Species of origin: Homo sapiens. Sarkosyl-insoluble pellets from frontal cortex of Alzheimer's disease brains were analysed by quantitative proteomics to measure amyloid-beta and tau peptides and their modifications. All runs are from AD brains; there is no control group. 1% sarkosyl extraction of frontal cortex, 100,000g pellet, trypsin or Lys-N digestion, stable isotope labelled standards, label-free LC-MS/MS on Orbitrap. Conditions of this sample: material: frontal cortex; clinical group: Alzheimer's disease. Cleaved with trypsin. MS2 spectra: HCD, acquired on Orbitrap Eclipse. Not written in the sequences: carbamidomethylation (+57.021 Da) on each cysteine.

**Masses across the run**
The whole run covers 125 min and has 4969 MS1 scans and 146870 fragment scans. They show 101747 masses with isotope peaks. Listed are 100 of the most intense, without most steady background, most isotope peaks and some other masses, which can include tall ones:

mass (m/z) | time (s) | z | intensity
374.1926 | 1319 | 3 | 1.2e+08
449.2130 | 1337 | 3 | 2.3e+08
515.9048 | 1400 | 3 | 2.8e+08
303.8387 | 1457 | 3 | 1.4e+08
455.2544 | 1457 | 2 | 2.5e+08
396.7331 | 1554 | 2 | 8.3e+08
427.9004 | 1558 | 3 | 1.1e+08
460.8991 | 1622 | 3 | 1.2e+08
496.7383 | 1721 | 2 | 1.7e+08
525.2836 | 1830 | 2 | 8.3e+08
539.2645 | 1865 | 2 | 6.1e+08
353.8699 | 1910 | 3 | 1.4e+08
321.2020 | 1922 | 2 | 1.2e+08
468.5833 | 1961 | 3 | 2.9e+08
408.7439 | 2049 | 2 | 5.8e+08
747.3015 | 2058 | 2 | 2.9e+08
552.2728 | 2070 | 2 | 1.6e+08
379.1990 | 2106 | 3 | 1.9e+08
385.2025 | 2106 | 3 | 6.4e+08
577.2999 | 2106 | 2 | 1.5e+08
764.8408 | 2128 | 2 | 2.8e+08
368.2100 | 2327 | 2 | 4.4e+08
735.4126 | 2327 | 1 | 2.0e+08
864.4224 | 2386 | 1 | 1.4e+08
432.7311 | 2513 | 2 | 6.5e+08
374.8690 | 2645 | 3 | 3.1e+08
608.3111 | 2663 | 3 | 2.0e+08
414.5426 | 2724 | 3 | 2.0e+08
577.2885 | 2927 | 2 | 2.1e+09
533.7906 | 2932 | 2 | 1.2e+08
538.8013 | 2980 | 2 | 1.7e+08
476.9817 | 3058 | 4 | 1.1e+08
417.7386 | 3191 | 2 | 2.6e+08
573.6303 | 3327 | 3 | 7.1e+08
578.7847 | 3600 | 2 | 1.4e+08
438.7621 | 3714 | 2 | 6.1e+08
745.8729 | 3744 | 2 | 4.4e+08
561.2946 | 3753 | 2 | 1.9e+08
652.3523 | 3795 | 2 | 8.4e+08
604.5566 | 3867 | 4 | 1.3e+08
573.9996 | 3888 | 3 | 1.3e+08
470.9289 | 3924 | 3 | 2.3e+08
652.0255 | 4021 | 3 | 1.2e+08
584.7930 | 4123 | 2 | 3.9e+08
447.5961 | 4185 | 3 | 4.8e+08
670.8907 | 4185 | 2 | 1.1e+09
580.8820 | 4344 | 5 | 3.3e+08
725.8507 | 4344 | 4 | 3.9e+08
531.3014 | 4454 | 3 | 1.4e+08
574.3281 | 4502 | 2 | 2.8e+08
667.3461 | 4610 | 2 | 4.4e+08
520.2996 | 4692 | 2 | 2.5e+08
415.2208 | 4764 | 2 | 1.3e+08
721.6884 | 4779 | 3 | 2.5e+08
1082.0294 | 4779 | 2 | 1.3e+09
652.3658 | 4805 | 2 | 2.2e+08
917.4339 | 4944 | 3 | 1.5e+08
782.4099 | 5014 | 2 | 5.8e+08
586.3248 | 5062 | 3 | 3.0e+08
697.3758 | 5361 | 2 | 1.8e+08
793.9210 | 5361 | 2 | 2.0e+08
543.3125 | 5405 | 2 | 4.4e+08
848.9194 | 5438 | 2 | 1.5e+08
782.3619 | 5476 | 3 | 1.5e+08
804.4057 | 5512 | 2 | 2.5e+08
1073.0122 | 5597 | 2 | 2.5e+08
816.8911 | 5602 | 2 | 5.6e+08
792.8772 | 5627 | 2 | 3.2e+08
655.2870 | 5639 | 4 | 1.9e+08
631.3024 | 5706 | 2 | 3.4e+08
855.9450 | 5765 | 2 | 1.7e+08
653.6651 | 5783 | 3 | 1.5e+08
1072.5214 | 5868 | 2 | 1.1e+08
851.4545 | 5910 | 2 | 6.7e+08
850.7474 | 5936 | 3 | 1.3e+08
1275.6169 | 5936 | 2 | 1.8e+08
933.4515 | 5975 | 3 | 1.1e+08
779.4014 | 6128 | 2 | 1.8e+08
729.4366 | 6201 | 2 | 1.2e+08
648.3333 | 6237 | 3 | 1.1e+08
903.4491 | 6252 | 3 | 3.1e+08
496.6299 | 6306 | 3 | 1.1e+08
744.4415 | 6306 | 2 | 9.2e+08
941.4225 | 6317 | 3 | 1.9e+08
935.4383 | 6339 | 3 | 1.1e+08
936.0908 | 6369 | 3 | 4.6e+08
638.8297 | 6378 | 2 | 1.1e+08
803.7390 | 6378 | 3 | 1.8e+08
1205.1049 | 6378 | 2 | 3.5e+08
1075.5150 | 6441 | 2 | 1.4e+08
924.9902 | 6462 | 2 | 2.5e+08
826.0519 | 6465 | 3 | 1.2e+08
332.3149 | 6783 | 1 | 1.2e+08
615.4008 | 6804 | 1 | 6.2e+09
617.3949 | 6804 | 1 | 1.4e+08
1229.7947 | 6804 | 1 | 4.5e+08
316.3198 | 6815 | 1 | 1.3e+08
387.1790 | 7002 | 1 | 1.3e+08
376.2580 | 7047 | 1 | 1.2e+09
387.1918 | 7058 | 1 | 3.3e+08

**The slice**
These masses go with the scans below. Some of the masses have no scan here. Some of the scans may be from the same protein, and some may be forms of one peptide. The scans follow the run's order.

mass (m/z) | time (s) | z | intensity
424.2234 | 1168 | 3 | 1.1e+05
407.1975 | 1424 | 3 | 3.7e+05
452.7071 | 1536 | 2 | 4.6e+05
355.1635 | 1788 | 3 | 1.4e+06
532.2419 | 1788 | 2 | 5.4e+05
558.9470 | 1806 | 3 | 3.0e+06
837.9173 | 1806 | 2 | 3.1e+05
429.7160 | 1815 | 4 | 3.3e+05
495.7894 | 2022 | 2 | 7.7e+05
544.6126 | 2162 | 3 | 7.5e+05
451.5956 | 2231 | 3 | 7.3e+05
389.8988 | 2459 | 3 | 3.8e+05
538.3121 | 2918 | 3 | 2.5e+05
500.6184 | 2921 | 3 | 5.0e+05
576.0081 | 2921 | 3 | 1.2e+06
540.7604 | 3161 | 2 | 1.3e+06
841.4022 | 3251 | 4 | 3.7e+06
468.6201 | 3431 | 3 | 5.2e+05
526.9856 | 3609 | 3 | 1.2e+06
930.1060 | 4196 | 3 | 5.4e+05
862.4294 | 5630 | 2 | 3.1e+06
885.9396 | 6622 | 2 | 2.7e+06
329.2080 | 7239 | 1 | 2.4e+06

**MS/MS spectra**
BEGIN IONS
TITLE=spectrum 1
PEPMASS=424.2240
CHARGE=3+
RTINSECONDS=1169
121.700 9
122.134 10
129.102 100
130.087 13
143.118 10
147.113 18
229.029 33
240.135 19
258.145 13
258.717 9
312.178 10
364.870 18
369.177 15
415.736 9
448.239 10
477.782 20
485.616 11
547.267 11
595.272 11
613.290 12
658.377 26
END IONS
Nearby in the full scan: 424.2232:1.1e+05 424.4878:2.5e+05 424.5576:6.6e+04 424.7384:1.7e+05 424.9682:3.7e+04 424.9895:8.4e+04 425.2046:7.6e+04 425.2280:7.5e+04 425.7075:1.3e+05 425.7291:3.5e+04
Top hit: none found

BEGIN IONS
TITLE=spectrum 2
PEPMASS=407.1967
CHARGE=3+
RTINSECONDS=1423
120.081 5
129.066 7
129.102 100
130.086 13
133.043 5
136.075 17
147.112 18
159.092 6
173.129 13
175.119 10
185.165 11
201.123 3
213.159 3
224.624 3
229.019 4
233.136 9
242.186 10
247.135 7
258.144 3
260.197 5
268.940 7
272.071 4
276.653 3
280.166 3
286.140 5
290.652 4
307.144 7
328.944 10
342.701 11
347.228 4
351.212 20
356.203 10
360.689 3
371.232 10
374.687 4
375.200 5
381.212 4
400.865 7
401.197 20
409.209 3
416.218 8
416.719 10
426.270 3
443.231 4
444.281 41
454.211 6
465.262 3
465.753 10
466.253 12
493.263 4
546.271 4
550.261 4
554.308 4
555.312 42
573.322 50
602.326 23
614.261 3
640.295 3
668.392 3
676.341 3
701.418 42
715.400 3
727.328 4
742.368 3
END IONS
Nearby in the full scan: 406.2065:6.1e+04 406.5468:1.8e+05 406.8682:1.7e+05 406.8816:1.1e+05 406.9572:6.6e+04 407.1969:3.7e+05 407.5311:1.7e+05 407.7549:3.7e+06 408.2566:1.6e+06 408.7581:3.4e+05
Top hit: RAQHSWFCK [almost certain]
Source protein: PHD finger protein 24 (PHF24, Q9UPV7)
Ion assignments:
imm(F) 120.081
y1-H2O 129.102
y1-NH3 130.086
imm(C(cam)) 133.043
y1 147.112
imm(W) 159.092
b4^2 247.135
b5^2 290.652
y2 307.144
b3 356.203
b6-H2O^2 374.687
precursor-H2O^3 401.197
y3 454.211
b4 493.263
y4 640.295
y5 727.328
Probably mixed in: LKEPSLK (2+), giving b2 242.186, y2 260.197, y3 347.228, b3 371.232, y4 444.281, b5 555.312, y5 573.322, y6 701.418

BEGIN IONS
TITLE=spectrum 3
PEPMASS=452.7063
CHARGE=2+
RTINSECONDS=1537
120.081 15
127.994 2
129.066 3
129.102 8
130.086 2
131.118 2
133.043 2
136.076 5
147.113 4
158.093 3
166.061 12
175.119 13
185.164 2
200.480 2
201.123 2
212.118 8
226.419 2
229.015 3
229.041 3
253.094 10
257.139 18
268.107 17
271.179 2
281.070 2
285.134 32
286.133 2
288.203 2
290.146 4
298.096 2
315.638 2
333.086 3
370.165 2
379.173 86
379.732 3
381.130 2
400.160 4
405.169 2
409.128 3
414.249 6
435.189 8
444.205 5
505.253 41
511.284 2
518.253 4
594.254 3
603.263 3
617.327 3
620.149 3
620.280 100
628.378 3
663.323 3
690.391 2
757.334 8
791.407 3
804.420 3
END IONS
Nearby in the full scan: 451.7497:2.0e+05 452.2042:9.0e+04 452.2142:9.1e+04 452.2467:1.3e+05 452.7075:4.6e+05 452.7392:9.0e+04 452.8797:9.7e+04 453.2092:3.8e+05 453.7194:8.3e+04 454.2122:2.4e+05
Top hit: FHDGCLR [almost certain]
Source protein: PHD finger protein 24 (PHF24, Q9UPV7)
Ion assignments:
imm(F) 120.081
imm(C(cam)) 133.043
y1-NH3 158.093
y1 175.119
int HD 253.094
a2 257.139
y2-NH3 271.179
b2 285.134
y2 288.203
int DGC 333.086
y6-H2O^2 370.165
y6^2 379.173
b3 400.160
y4 505.253
y5 620.280
y6 757.334

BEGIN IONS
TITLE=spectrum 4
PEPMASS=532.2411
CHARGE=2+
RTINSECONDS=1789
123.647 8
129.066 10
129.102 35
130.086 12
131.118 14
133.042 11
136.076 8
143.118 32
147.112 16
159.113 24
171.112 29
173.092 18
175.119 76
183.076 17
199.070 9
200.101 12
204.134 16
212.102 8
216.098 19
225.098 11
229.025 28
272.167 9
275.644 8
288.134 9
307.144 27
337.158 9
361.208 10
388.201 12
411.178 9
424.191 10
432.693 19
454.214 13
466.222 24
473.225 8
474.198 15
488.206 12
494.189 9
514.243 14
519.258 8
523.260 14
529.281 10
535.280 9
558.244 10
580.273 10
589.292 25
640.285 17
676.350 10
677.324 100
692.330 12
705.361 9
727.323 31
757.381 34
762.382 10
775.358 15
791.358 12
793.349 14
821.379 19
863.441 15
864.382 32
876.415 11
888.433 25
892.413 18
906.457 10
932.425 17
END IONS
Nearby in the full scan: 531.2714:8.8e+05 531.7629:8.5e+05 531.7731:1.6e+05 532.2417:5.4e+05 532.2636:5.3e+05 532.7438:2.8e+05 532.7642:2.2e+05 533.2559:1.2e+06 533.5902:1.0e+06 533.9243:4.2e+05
Relative to scan 2, the neutral mass is about 156.10 Da lighter. The peaks in common include scan 2's y1, y2, y3, y4 and y5. Moved by the same mass: scan 2's b3 to 200.101 (b2 here), b4 to 337.158 (b3 here).
Top hit: AQHSWFCK [almost certain]
Source protein: PHD finger protein 24 (PHF24, Q9UPV7)
Ion assignments:
y1-H2O 129.102
y1-NH3 130.086
imm(C(cam)) 133.042
y1 147.112
b2-NH3 183.076
b2 200.101
y2 307.144
b3 337.158
int HSW 411.178
b4 424.191
y6^2 432.693
y3 454.214
y7-NH3^2 488.206
int HSWF 558.244
y4 640.285
y5 727.323
y6 864.382

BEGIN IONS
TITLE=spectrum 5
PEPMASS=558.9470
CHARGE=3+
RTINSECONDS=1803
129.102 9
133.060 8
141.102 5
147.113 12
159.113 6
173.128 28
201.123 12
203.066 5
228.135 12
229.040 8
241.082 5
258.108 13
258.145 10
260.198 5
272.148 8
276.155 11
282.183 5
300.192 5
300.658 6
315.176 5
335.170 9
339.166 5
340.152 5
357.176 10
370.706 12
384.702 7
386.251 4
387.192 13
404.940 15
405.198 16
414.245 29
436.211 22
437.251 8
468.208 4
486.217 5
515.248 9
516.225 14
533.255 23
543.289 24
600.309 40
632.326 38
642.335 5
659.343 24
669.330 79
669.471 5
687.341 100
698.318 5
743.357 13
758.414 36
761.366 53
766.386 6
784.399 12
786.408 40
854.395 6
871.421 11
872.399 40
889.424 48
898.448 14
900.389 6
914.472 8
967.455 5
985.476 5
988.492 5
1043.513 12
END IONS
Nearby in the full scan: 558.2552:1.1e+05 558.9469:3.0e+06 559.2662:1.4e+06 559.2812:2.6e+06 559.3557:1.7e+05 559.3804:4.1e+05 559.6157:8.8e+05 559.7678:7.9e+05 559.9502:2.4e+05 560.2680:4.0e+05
Top hit: RGTVEGSVQEVQEEK [almost certain]
Source protein: PHD finger protein 24 (PHF24, Q9UPV7)
Ion assignments:
y1-H2O 129.102
y1 147.113
int TV-CO 173.128
int TV 201.123
int VQ 228.135
int QE 258.108
y2-H2O 258.145
b5^2 272.148
y2 276.155
b6^2 300.658
b3 315.176
b7-H2O^2 335.170
int VQE-H2O 339.166
int VQE 357.176
b8-H2O^2 384.702
a4 386.251
y3 405.198
b4 414.245
y7-H2O^2 436.211
int EVQE 486.217
y4-H2O 515.248
y4-NH3 516.225
y4 533.255
b5 543.289
b6 600.309
y5 632.326
a7 659.343
b7-H2O 669.330
b7 687.341
y6-H2O 743.357
a8 758.414
y6 761.366
b8 786.408
y7-H2O 871.421
y7-NH3 872.399
y7 889.424
b9 914.472
y8 988.492
b10 1043.513

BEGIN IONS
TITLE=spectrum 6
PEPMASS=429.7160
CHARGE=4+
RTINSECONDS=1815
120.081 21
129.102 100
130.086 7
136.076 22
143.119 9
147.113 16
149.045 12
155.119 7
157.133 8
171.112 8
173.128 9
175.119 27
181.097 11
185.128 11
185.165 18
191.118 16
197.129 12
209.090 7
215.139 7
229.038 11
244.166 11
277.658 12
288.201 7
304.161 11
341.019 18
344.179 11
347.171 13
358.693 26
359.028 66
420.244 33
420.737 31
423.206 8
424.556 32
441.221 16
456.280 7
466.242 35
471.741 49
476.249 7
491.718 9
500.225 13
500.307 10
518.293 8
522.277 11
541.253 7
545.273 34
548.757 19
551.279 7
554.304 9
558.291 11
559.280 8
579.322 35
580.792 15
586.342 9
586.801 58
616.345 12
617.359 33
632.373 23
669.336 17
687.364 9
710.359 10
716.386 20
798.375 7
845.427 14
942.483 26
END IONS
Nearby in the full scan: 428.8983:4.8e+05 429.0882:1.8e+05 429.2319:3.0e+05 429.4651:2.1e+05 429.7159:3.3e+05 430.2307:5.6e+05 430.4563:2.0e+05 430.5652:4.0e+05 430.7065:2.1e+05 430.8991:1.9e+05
Top hit: VIKDYPSNEDLHER selected as M+1 [almost certain]
Source protein: Tuberin (TSC2, P49815)
Ion assignments:
imm(Y) 136.076
y1 175.119
a2 185.165
y4^2 277.658
y2 304.161
y3-H2O 423.206
y3 441.221
b4 456.280
y8-NH3^2 491.718
y8^2 500.225
y9^2 548.757
y4 554.304
y5 669.336
b6 716.386
y6 798.375

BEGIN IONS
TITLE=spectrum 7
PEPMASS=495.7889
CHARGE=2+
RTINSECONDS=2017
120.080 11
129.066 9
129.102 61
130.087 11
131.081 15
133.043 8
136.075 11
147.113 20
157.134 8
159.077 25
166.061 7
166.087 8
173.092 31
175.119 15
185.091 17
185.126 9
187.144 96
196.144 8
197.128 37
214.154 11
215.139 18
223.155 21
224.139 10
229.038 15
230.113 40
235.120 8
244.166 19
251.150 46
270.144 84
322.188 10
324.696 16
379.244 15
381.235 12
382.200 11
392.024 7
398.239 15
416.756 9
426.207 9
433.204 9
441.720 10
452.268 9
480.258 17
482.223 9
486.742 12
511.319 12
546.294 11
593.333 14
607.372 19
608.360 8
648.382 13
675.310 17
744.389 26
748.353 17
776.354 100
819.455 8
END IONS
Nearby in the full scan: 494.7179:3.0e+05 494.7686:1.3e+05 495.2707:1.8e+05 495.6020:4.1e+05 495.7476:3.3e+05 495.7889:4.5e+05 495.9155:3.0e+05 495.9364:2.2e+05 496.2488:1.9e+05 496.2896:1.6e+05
Top hit: SAAIHLKPPG [almost certain]
Source protein: PHD finger protein 24 (PHF24, Q9UPV7)
Ion assignments:
a2 131.081
b2 159.077
y2 173.092
b3 230.113
y3 270.144
int AIH 322.188
y6^2 324.696
int HLK 379.244
y7^2 381.235
y4 398.239
y8^2 416.756
y9^2 452.268
b5 480.258
y5 511.319
b6 593.333
y6 648.382

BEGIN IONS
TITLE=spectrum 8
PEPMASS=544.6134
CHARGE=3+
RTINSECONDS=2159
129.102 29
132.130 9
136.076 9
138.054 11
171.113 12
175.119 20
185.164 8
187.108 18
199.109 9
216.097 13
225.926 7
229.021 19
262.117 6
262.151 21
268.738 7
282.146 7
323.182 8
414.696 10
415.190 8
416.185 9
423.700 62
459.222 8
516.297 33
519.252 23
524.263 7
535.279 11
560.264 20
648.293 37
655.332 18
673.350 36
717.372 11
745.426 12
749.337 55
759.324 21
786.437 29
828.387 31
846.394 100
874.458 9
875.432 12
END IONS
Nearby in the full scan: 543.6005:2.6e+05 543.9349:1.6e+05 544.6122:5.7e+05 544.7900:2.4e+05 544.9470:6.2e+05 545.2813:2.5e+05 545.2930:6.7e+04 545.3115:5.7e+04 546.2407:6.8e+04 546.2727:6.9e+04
Top hit: SQDKTLLPTEQESR [almost certain]
Source protein: PHD finger protein 24 (PHF24, Q9UPV7)
Ion assignments:
int PT-CO 171.113
y1 175.119
int PT 199.109
b2 216.097
y2 262.151
y7-H2O^2 414.696
y7-NH3^2 415.190
y7^2 423.700
b4 459.222
y4 519.252
b5 560.264
y5 648.293
b6-H2O 655.332
b6 673.350
y6 749.337
b7 786.437
y7-H2O 828.387
y7 846.394

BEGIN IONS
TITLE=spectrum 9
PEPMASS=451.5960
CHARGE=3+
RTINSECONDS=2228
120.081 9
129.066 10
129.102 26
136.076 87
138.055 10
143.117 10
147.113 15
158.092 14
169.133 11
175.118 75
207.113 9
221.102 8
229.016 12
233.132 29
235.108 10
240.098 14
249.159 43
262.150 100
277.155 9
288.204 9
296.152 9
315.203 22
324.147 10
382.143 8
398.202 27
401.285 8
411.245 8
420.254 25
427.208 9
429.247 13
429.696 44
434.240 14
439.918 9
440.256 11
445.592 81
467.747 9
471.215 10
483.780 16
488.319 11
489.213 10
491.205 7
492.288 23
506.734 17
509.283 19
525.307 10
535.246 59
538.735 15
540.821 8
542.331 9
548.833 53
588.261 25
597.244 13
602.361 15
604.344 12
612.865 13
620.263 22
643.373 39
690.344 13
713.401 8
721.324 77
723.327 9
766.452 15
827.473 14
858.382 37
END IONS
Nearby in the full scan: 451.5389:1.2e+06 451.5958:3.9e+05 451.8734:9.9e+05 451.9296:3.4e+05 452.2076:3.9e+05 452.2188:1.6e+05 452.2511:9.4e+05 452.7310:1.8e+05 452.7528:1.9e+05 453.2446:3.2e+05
Top hit: QQLRPQNSLLR [almost certain]
Source protein: PHD finger protein 24 (PHF24, Q9UPV7)
Ion assignments:
y1-NH3 158.092
y1 175.118
b2-NH3 240.098
y2 288.204
y3 401.285
precursor-H2O^3 445.592
b8-H2O^2 467.747
y8-NH3^2 483.780
y4 488.319
y8^2 492.288
b4-NH3 509.283
y9^2 548.833
y5 602.361
y10-NH3^2 604.344
y10^2 612.865
y6-NH3 713.401
y7 827.473

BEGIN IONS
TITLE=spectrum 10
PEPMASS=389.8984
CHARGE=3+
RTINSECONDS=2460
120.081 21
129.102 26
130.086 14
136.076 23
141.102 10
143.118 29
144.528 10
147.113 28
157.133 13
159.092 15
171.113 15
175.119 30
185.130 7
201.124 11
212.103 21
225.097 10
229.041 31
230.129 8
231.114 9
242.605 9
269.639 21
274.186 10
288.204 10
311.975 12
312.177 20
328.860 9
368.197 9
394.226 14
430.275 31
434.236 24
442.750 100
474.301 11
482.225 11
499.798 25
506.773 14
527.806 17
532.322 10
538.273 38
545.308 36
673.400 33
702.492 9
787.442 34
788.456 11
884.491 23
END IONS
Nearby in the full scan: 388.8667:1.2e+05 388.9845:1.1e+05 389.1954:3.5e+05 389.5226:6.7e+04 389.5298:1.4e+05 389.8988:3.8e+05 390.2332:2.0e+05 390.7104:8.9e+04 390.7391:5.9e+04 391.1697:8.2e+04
Top hit: LGLPNKDGVVR [almost certain]
Source protein: Tuberin (TSC2, P49815)
Ion assignments:
a2 143.118
b2 171.113
y1 175.119
int PN 212.103
y2 274.186
y7^2 394.226
y4 430.275
y8-NH3^2 434.236
y8^2 442.750
y10^2 527.806
y5 545.308
y6 673.400
y7 787.442
y8 884.491

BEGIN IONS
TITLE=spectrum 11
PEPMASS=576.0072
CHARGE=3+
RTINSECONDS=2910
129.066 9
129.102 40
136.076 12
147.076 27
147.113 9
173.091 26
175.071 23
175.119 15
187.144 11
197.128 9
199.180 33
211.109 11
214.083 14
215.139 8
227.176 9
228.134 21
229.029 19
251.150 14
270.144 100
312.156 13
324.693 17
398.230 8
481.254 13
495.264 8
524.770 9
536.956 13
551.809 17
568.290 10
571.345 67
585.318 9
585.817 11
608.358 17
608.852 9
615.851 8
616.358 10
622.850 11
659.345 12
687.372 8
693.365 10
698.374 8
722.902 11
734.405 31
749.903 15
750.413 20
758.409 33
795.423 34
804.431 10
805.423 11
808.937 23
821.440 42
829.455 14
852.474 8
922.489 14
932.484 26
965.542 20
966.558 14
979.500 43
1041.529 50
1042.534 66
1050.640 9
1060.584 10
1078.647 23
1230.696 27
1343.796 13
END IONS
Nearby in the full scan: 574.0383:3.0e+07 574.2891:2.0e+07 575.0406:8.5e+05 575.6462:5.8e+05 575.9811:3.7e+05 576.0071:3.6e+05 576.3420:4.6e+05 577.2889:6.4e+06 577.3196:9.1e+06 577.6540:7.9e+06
Top hit: ILAARPNSAAIHLKPPG [about even]
Source protein: PHD finger protein 24 (PHF24, Q9UPV7), if the peptide is right
Ion assignments:
y2 173.091
a2 199.180
b2 227.176
y3 270.144
y6^2 324.693
b12^2 608.358
y15^2 750.413
b10 965.542
a11 1050.640
b11 1078.647

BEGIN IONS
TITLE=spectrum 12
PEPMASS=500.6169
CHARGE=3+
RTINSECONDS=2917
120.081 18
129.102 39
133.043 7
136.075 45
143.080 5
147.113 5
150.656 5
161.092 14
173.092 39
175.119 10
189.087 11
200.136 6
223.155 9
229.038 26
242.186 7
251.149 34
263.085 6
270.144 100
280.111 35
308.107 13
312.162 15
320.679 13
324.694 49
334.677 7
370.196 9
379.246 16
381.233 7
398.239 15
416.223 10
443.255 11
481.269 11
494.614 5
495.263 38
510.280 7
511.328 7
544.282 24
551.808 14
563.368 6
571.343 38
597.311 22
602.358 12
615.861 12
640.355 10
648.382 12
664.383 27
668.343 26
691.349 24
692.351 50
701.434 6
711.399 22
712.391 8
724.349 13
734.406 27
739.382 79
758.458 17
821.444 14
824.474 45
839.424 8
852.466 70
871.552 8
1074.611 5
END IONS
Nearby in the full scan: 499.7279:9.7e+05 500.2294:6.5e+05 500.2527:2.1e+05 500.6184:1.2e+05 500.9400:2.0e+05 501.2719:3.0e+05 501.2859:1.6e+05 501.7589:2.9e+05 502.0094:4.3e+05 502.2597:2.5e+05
Against scan 7, this peptide measures about 509.27 Da heavier. The peaks in common include that scan's y2, y3, y4, y5, y6, y6^2 and y7^2. Shifted by that mass: scan 7's b2 to 668.343 (b7 here), b3 to 739.382 (b8 here).
Top hit: AARPNSAAIHLKPPG [almost certain]
Source protein: PHD finger protein 24 (PHF24, Q9UPV7)
Ion assignments:
b2 143.080
y2 173.092
int IH-CO 223.155
int LK 242.186
int IH 251.149
y3 270.144
y6^2 324.694
b7^2 334.677
b8^2 370.196
int HLK 379.246
y7^2 381.233
y4 398.239
precursor-H2O^3 494.614
b10^2 495.263
b5 510.280
y5 511.328
b11^2 551.808
b6 597.311
b12^2 615.861
a7 640.355
y6 648.382
b13^2 664.383
b7 668.343
b8 739.382
a9 824.474
b9 852.466

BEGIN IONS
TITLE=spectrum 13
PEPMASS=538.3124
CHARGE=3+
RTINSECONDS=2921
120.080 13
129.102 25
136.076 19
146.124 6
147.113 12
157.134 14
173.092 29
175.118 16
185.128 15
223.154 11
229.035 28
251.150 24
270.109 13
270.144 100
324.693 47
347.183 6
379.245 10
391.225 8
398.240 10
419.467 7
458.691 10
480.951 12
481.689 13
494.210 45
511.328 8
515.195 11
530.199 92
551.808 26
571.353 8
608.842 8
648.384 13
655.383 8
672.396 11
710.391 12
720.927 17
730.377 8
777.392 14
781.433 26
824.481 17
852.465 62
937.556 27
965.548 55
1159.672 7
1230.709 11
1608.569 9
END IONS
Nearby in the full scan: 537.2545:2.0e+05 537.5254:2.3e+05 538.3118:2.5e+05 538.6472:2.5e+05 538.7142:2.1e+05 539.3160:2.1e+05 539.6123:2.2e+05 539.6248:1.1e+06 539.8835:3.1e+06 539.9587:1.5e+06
Against scan 12, the neutral mass is about 113.09 Da heavier. Shared peaks include that scan's y2, y3, y4, y5, y6 and y6^2. Shifted by that mass, divided by the ion's charge: scan 12's b6 to 710.391 (b7 here), b7 to 781.433 (b8 here), b7^2 to 391.225 (b8^2 here), b8 to 852.465 (b9 here), b9 to 965.548 (b10 here).
Top hit: LAARPNSAAIHLKPPG [almost certain]
Source protein: PHD finger protein 24 (PHF24, Q9UPV7)
Ion assignments:
a2 157.134
y2 173.092
b2 185.128
int IH-CO 223.154
int IH 251.150
y3 270.144
y6^2 324.693
b7-NH3^2 347.183
int HLK 379.245
b8^2 391.225
y4 398.240
y5 511.328
b11^2 551.808
y6 648.384
b13^2 672.396
b7 710.391
b14^2 720.927
b8 781.433
b9 852.465
a10 937.556
b10 965.548

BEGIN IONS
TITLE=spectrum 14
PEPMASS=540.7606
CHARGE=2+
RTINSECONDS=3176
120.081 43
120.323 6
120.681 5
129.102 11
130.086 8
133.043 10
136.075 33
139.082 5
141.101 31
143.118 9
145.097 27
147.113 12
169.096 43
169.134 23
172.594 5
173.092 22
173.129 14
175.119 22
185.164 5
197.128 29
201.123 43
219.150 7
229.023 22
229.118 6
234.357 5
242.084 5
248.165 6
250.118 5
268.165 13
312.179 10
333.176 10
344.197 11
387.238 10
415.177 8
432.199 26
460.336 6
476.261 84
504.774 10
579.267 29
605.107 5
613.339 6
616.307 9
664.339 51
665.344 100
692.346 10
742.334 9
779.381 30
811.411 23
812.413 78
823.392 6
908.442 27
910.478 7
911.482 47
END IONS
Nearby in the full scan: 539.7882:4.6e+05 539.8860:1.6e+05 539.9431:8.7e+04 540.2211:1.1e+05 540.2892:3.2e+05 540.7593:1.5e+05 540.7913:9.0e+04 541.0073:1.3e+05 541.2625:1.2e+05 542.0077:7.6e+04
Top hit: TAESLFPCR [almost certain]
Source protein: PHD finger protein 24 (PHF24, Q9UPV7)
Ion assignments:
imm(F) 120.081
imm(C(cam)) 133.043
a2 145.097
b2 173.092
y1 175.119
y3-NH3 415.177
y3 432.199
y4 579.267
y5 692.346
y6 779.381
y7 908.442

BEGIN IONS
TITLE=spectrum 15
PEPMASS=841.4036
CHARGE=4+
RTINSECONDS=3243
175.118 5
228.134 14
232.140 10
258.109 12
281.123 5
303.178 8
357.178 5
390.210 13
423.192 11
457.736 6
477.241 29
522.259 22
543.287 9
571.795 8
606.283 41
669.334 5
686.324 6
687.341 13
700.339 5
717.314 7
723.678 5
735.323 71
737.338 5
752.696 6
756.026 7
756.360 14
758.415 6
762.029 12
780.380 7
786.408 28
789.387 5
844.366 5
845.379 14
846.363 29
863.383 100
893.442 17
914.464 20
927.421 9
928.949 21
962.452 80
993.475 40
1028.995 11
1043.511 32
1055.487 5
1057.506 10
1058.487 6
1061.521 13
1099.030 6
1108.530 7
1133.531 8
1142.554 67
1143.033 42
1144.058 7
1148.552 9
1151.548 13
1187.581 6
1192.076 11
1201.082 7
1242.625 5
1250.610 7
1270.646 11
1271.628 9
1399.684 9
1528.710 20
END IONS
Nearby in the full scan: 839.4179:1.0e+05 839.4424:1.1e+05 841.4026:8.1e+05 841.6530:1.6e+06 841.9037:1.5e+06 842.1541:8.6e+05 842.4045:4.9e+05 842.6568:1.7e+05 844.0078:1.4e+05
Against scan 5, the neutral mass is about 1687.77 Da heavier. Recurring here: that scan's b5, b7, b8, b9 and b10.
Top hit: RGTVEGSVQEVQEEKEAEAGTSVVQEESSAGR [almost certain]
Source protein: PHD finger protein 24 (PHF24, Q9UPV7)
Ion assignments:
y1 175.118
int VQ 228.134
y2 232.140
int QE 258.109
y3 303.178
int VQE 357.178
y4 390.210
y8-H2O^2 423.192
b9^2 457.736
y5 477.241
b10^2 522.259
b5 543.287
b11^2 571.795
y6 606.283
b7-H2O 669.334
b19^3 686.324
b7 687.341
b13^2 700.339
y7-H2O 717.314
y7 735.323
b14-NH3^2 756.360
a8 758.415
y16-H2O^2 780.380
b8 786.408
y16^2 789.387
y8-H2O 845.379
y8-NH3 846.363
y8 863.383
b16^2 893.442
b9 914.464
b17^2 928.949
y9 962.452
b18^2 993.475
b19^2 1028.995
b10 1043.511
b20^2 1057.506
y10 1061.521
b21-H2O^2 1099.030
b22-H2O^2 1142.554
b22-NH3^2 1143.033
y11 1148.552
b22^2 1151.548
b23-H2O^2 1192.076
b23^2 1201.082
b24^2 1250.610
b12 1270.646
b13 1399.684
b14 1528.710

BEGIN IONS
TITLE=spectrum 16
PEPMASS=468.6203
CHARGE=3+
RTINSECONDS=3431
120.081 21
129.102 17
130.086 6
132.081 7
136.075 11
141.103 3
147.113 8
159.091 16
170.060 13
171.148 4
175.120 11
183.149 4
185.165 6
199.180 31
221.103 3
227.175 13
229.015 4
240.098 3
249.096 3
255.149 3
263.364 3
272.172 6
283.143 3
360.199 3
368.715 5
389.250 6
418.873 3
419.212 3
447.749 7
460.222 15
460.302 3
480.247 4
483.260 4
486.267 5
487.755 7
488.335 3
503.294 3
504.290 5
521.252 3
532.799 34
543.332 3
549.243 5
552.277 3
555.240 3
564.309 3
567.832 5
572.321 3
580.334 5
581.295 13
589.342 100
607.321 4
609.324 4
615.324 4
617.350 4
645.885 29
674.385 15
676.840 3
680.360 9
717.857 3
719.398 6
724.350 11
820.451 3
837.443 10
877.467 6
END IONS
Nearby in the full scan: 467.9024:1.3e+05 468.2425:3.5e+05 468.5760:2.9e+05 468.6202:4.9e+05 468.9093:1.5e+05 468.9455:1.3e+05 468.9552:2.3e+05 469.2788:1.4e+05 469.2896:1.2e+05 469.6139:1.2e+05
Top hit: ILLGLGTPRPNPR [almost certain]
Source protein: Tuberin (TSC2, P49815)
Ion assignments:
y1 175.120
a2 199.180
b2 227.175
y2-NH3 255.149
y2 272.172
y6-NH3^2 360.199
y6^2 368.715
y8^2 447.749
y4 483.260
y9^2 504.290
y10^2 532.799
y11-H2O^2 580.334
y11^2 589.342
y12^2 645.885
y6-NH3 719.398
y7-NH3 820.451
y8-NH3 877.467

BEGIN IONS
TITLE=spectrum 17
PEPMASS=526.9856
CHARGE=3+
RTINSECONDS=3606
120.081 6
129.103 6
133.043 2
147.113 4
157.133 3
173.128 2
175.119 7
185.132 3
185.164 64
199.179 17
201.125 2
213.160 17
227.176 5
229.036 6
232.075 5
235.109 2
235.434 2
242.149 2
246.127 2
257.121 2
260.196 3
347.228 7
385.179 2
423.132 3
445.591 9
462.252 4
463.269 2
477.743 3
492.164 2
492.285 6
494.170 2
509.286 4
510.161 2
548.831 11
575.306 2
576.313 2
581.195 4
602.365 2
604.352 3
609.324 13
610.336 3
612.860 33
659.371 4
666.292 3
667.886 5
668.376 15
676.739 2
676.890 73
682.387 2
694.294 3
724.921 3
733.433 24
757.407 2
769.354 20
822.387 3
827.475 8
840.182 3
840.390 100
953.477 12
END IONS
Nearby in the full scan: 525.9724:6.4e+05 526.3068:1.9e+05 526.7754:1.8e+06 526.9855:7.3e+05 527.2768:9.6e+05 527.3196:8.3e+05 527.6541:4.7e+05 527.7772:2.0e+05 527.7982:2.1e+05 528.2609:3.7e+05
Against scan 9, the neutral mass is about 226.17 Da heavier. Shared peaks include scan 9's y1, y5, y7, y8^2, y9^2 and y10^2.
Top hit: LLQQLRPQNSLLR [almost certain]
Source protein: PHD finger protein 24 (PHF24, Q9UPV7)
Ion assignments:
y1 175.119
a2 199.179
b2 227.176
y8^2 492.285
y9^2 548.831
y5 602.365
y10-NH3^2 604.352
y10^2 612.860
y11-H2O^2 667.886
y11-NH3^2 668.376
y11^2 676.890
y12-NH3^2 724.921
y12^2 733.433
y7 827.475

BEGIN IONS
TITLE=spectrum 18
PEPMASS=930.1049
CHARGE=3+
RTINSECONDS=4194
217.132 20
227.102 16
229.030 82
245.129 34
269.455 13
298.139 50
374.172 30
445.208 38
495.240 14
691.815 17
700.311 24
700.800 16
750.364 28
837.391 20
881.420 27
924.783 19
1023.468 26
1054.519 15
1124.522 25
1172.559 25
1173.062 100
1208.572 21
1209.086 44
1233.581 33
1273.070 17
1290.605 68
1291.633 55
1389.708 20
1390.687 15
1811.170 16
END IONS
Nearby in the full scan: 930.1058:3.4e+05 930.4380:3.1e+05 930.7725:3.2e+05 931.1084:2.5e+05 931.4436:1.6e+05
Top hit: FPEAPSCSVSISHVGPIADSSPASSSSK [highly likely]
Source protein: PHD finger protein 24 (PHF24, Q9UPV7)
Ion assignments:
a2 217.132
int PE 227.102
b2 245.129
int PEA 298.139
b3 374.172
b4 445.208
y5 495.240
b13^2 700.311
y8 750.364
y9 837.391
y11 1023.468
y24^2 1172.559
y13 1233.581
y14 1290.605
y15 1389.708

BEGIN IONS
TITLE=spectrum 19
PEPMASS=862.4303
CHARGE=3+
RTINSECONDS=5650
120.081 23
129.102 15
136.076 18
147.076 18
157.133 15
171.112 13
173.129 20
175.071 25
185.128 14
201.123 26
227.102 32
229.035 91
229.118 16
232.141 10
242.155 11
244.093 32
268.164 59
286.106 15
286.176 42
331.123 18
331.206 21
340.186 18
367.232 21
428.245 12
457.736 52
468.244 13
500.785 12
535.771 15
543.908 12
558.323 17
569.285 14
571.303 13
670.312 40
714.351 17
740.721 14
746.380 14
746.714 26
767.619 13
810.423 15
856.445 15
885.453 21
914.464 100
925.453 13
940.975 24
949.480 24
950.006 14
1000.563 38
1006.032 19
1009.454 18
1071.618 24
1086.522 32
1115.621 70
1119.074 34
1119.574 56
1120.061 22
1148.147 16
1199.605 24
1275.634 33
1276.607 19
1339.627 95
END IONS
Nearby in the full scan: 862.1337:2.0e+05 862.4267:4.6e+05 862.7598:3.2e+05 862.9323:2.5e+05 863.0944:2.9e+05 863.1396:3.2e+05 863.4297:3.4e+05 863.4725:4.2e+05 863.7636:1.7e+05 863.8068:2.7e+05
Top hit: SSSSPELQTLQDILGDPGDKADVGR [highly likely]
Source protein: Tuberin (TSC2, P49815)
Ion assignments:
a2 147.076
b2 175.071
y2 232.141
b3-H2O 244.093
b4-H2O 331.123
y3 331.206
int PEL 340.186
y9^2 457.736
int PELQ 468.244
b7-H2O 670.312
y14^2 714.351
y17^2 885.453
y9 914.464
y18-NH3^2 940.975
y18^2 949.480
y19^2 1006.032
y11 1086.522
y21^2 1119.074
y21^2 M+1 1119.574
y12 1199.605

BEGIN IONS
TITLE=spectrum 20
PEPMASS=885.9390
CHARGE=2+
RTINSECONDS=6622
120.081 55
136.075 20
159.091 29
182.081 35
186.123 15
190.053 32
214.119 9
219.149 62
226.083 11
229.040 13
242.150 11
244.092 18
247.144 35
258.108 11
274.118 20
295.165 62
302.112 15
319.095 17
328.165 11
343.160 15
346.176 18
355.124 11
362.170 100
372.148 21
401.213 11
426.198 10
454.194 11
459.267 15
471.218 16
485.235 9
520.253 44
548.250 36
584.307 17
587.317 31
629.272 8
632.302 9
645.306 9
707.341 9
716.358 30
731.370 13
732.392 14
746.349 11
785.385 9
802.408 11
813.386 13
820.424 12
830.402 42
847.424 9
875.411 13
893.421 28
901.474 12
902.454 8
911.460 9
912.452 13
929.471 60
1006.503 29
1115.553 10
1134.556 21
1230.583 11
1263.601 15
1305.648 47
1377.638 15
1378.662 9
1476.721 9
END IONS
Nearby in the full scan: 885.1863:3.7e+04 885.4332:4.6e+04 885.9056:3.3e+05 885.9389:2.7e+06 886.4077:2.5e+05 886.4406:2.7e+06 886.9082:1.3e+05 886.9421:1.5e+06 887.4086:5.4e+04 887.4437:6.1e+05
Top hit: FVDWPTFLQENVLY [almost certain]
Source protein: PHD finger protein 24 (PHF24, Q9UPV7)
Ion assignments:
imm(F) 120.081
imm(Y) 136.075
imm(W) 159.091
y1 182.081
int NV-CO 186.123
int NV 214.119
a2 219.149
int EN-H2O 226.083
int LQ 242.150
int EN 244.092
b2 247.144
int QE 258.108
int DW-CO 274.118
y2 295.165
int DW 302.112
int PTF-H2O 328.165
int ENV 343.160
int PTF 346.176
b3 362.170
int QEN 372.148
int QENV 471.218
int LQEN 485.235
a4 520.253
b4 548.250
int PTFLQ 587.317
b5 645.306
int PTFLQE 716.358
b6 746.349
b7-H2O 875.411
b7 893.421
b8 1006.503
b9 1134.556
b10 1263.601
b11 1377.638
b12 1476.721

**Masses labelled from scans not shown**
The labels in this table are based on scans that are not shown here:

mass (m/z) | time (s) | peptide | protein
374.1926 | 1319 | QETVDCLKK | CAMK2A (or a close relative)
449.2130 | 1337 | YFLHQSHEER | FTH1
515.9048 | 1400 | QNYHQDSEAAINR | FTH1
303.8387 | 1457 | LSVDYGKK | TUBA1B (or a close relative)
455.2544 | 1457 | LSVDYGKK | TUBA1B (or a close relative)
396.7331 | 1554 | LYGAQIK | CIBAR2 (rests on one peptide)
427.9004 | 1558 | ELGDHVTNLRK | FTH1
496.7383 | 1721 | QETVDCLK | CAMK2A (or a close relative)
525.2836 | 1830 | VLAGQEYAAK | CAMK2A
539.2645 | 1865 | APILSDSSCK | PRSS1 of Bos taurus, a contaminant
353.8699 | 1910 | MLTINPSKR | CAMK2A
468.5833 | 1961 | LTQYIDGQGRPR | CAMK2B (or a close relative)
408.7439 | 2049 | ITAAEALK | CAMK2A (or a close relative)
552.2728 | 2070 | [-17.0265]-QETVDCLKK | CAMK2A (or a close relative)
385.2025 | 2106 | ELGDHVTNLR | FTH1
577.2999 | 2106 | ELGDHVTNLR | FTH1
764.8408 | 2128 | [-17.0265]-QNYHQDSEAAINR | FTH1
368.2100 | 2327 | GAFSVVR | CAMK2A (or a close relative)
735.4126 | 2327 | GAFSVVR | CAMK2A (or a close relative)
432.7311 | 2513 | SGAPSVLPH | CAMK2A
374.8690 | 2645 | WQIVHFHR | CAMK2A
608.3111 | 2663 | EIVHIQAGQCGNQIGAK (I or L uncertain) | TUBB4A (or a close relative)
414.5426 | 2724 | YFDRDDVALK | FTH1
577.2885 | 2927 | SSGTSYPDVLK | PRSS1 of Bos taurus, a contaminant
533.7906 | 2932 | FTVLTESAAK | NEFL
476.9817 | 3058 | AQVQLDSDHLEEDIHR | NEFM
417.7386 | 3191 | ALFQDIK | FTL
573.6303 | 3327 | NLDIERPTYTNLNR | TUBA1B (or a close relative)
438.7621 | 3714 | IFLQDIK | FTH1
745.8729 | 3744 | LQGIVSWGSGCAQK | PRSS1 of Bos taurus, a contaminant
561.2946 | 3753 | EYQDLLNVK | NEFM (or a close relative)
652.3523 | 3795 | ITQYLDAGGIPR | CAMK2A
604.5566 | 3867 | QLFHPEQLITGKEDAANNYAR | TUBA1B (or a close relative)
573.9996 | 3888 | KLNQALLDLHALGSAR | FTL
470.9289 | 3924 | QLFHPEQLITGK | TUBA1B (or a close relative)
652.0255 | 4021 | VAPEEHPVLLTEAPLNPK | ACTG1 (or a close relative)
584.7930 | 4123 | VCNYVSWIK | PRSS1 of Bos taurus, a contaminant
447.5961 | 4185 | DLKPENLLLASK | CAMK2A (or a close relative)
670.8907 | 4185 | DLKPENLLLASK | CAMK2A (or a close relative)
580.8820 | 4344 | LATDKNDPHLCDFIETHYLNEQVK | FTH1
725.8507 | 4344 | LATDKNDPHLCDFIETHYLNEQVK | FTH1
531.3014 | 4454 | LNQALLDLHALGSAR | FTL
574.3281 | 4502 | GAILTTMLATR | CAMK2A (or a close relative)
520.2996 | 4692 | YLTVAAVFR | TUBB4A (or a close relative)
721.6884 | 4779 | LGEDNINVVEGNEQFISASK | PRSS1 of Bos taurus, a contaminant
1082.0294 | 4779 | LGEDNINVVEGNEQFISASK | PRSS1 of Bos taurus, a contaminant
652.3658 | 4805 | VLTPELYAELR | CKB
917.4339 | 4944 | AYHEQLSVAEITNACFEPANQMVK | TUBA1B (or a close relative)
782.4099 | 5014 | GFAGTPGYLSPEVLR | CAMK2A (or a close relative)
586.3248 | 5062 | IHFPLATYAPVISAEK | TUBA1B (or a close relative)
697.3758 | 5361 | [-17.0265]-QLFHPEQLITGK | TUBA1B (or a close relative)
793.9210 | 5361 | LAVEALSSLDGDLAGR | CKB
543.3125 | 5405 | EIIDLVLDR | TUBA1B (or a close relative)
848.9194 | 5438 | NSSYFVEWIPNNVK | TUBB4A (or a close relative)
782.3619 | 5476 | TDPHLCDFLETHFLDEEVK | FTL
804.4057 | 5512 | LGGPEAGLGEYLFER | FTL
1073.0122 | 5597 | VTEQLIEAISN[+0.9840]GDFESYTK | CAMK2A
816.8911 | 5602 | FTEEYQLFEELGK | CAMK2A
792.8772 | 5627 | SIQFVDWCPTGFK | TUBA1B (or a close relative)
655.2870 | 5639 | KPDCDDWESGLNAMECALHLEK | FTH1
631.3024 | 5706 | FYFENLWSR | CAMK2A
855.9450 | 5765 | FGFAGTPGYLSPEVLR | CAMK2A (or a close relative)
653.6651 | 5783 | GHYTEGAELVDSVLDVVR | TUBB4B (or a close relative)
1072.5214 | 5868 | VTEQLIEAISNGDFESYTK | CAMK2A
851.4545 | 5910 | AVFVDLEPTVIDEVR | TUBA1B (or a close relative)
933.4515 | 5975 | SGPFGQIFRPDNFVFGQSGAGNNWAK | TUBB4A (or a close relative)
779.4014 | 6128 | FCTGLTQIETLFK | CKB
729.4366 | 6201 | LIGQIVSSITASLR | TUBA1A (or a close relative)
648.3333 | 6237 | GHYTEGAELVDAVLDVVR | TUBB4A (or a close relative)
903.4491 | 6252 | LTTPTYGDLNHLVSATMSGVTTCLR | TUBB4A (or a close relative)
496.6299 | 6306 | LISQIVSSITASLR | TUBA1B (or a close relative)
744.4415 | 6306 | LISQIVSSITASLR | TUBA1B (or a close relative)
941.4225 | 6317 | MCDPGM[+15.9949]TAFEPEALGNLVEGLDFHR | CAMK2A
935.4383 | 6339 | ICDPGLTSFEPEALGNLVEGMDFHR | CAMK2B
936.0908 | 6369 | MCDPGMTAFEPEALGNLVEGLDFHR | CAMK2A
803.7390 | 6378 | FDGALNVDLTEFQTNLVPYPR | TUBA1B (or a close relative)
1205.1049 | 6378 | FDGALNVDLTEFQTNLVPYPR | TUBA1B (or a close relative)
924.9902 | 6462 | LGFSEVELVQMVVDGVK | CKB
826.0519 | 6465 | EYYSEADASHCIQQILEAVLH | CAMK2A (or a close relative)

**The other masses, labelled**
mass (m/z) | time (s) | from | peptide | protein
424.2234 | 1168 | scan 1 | not assigned | -
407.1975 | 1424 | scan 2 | RAQHSWFCK | PHF24
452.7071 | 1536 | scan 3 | FHDGCLR | PHF24
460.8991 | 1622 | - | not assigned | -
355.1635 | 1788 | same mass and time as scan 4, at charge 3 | AQHSWFCK | PHF24
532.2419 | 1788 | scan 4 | AQHSWFCK | PHF24
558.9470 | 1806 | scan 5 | RGTVEGSVQEVQEEK | PHF24
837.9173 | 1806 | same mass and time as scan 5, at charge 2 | RGTVEGSVQEVQEEK | PHF24
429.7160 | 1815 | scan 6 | VIKDYPSNEDLHER selected as M+1 | TSC2
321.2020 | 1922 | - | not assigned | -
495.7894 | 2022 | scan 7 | SAAIHLKPPG | PHF24
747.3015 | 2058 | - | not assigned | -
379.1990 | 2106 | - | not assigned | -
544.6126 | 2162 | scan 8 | SQDKTLLPTEQESR | PHF24
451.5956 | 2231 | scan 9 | QQLRPQNSLLR | PHF24
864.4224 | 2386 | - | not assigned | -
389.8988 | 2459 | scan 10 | LGLPNKDGVVR | TSC2
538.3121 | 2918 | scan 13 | LAARPNSAAIHLKPPG | PHF24
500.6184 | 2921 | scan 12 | AARPNSAAIHLKPPG | PHF24
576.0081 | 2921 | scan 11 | ILAARPNSAAIHLKPPG (only a guess) | PHF24, if the peptide is right
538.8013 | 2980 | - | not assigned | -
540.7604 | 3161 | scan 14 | TAESLFPCR | PHF24
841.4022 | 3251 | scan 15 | RGTVEGSVQEVQEEKEAEAGTSVVQEESSAGR | PHF24
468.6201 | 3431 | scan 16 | ILLGLGTPRPNPR | TSC2
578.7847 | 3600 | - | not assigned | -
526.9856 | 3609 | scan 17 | LLQQLRPQNSLLR | PHF24
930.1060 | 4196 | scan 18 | FPEAPSCSVSISHVGPIADSSPASSSSK | PHF24
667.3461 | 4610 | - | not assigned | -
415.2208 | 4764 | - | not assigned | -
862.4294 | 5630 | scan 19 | SSSSPELQTLQDILGDPGDKADVGR | TSC2
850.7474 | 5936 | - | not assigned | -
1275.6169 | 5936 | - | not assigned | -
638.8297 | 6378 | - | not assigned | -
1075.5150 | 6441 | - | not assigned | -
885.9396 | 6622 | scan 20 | FVDWPTFLQENVLY | PHF24
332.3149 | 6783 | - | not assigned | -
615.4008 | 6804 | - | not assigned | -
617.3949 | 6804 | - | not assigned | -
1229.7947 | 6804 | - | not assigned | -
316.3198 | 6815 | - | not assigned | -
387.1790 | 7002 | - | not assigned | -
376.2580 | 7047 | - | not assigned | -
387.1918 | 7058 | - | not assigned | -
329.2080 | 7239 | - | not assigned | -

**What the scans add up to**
- Scans 2, 3, 4, 5, 7, 8, 9, 12, 13, 14, 15, 17, 18 and 20: 14 peptides of PHD finger protein 24 (PHF24, Q9UPV7). These scans cover residues 45-76, 140-148, 154-160, 276-288, 318-326, 328-383 and 385-400 of its 400 residues. Scan 11 may belong here too.
- Scans 6, 10, 16 and 19: 4 peptides of Tuberin (TSC2, P49815). These scans cover residues 17-29, 126-139, 629-639 and 1385-1409 of its 1807 residues.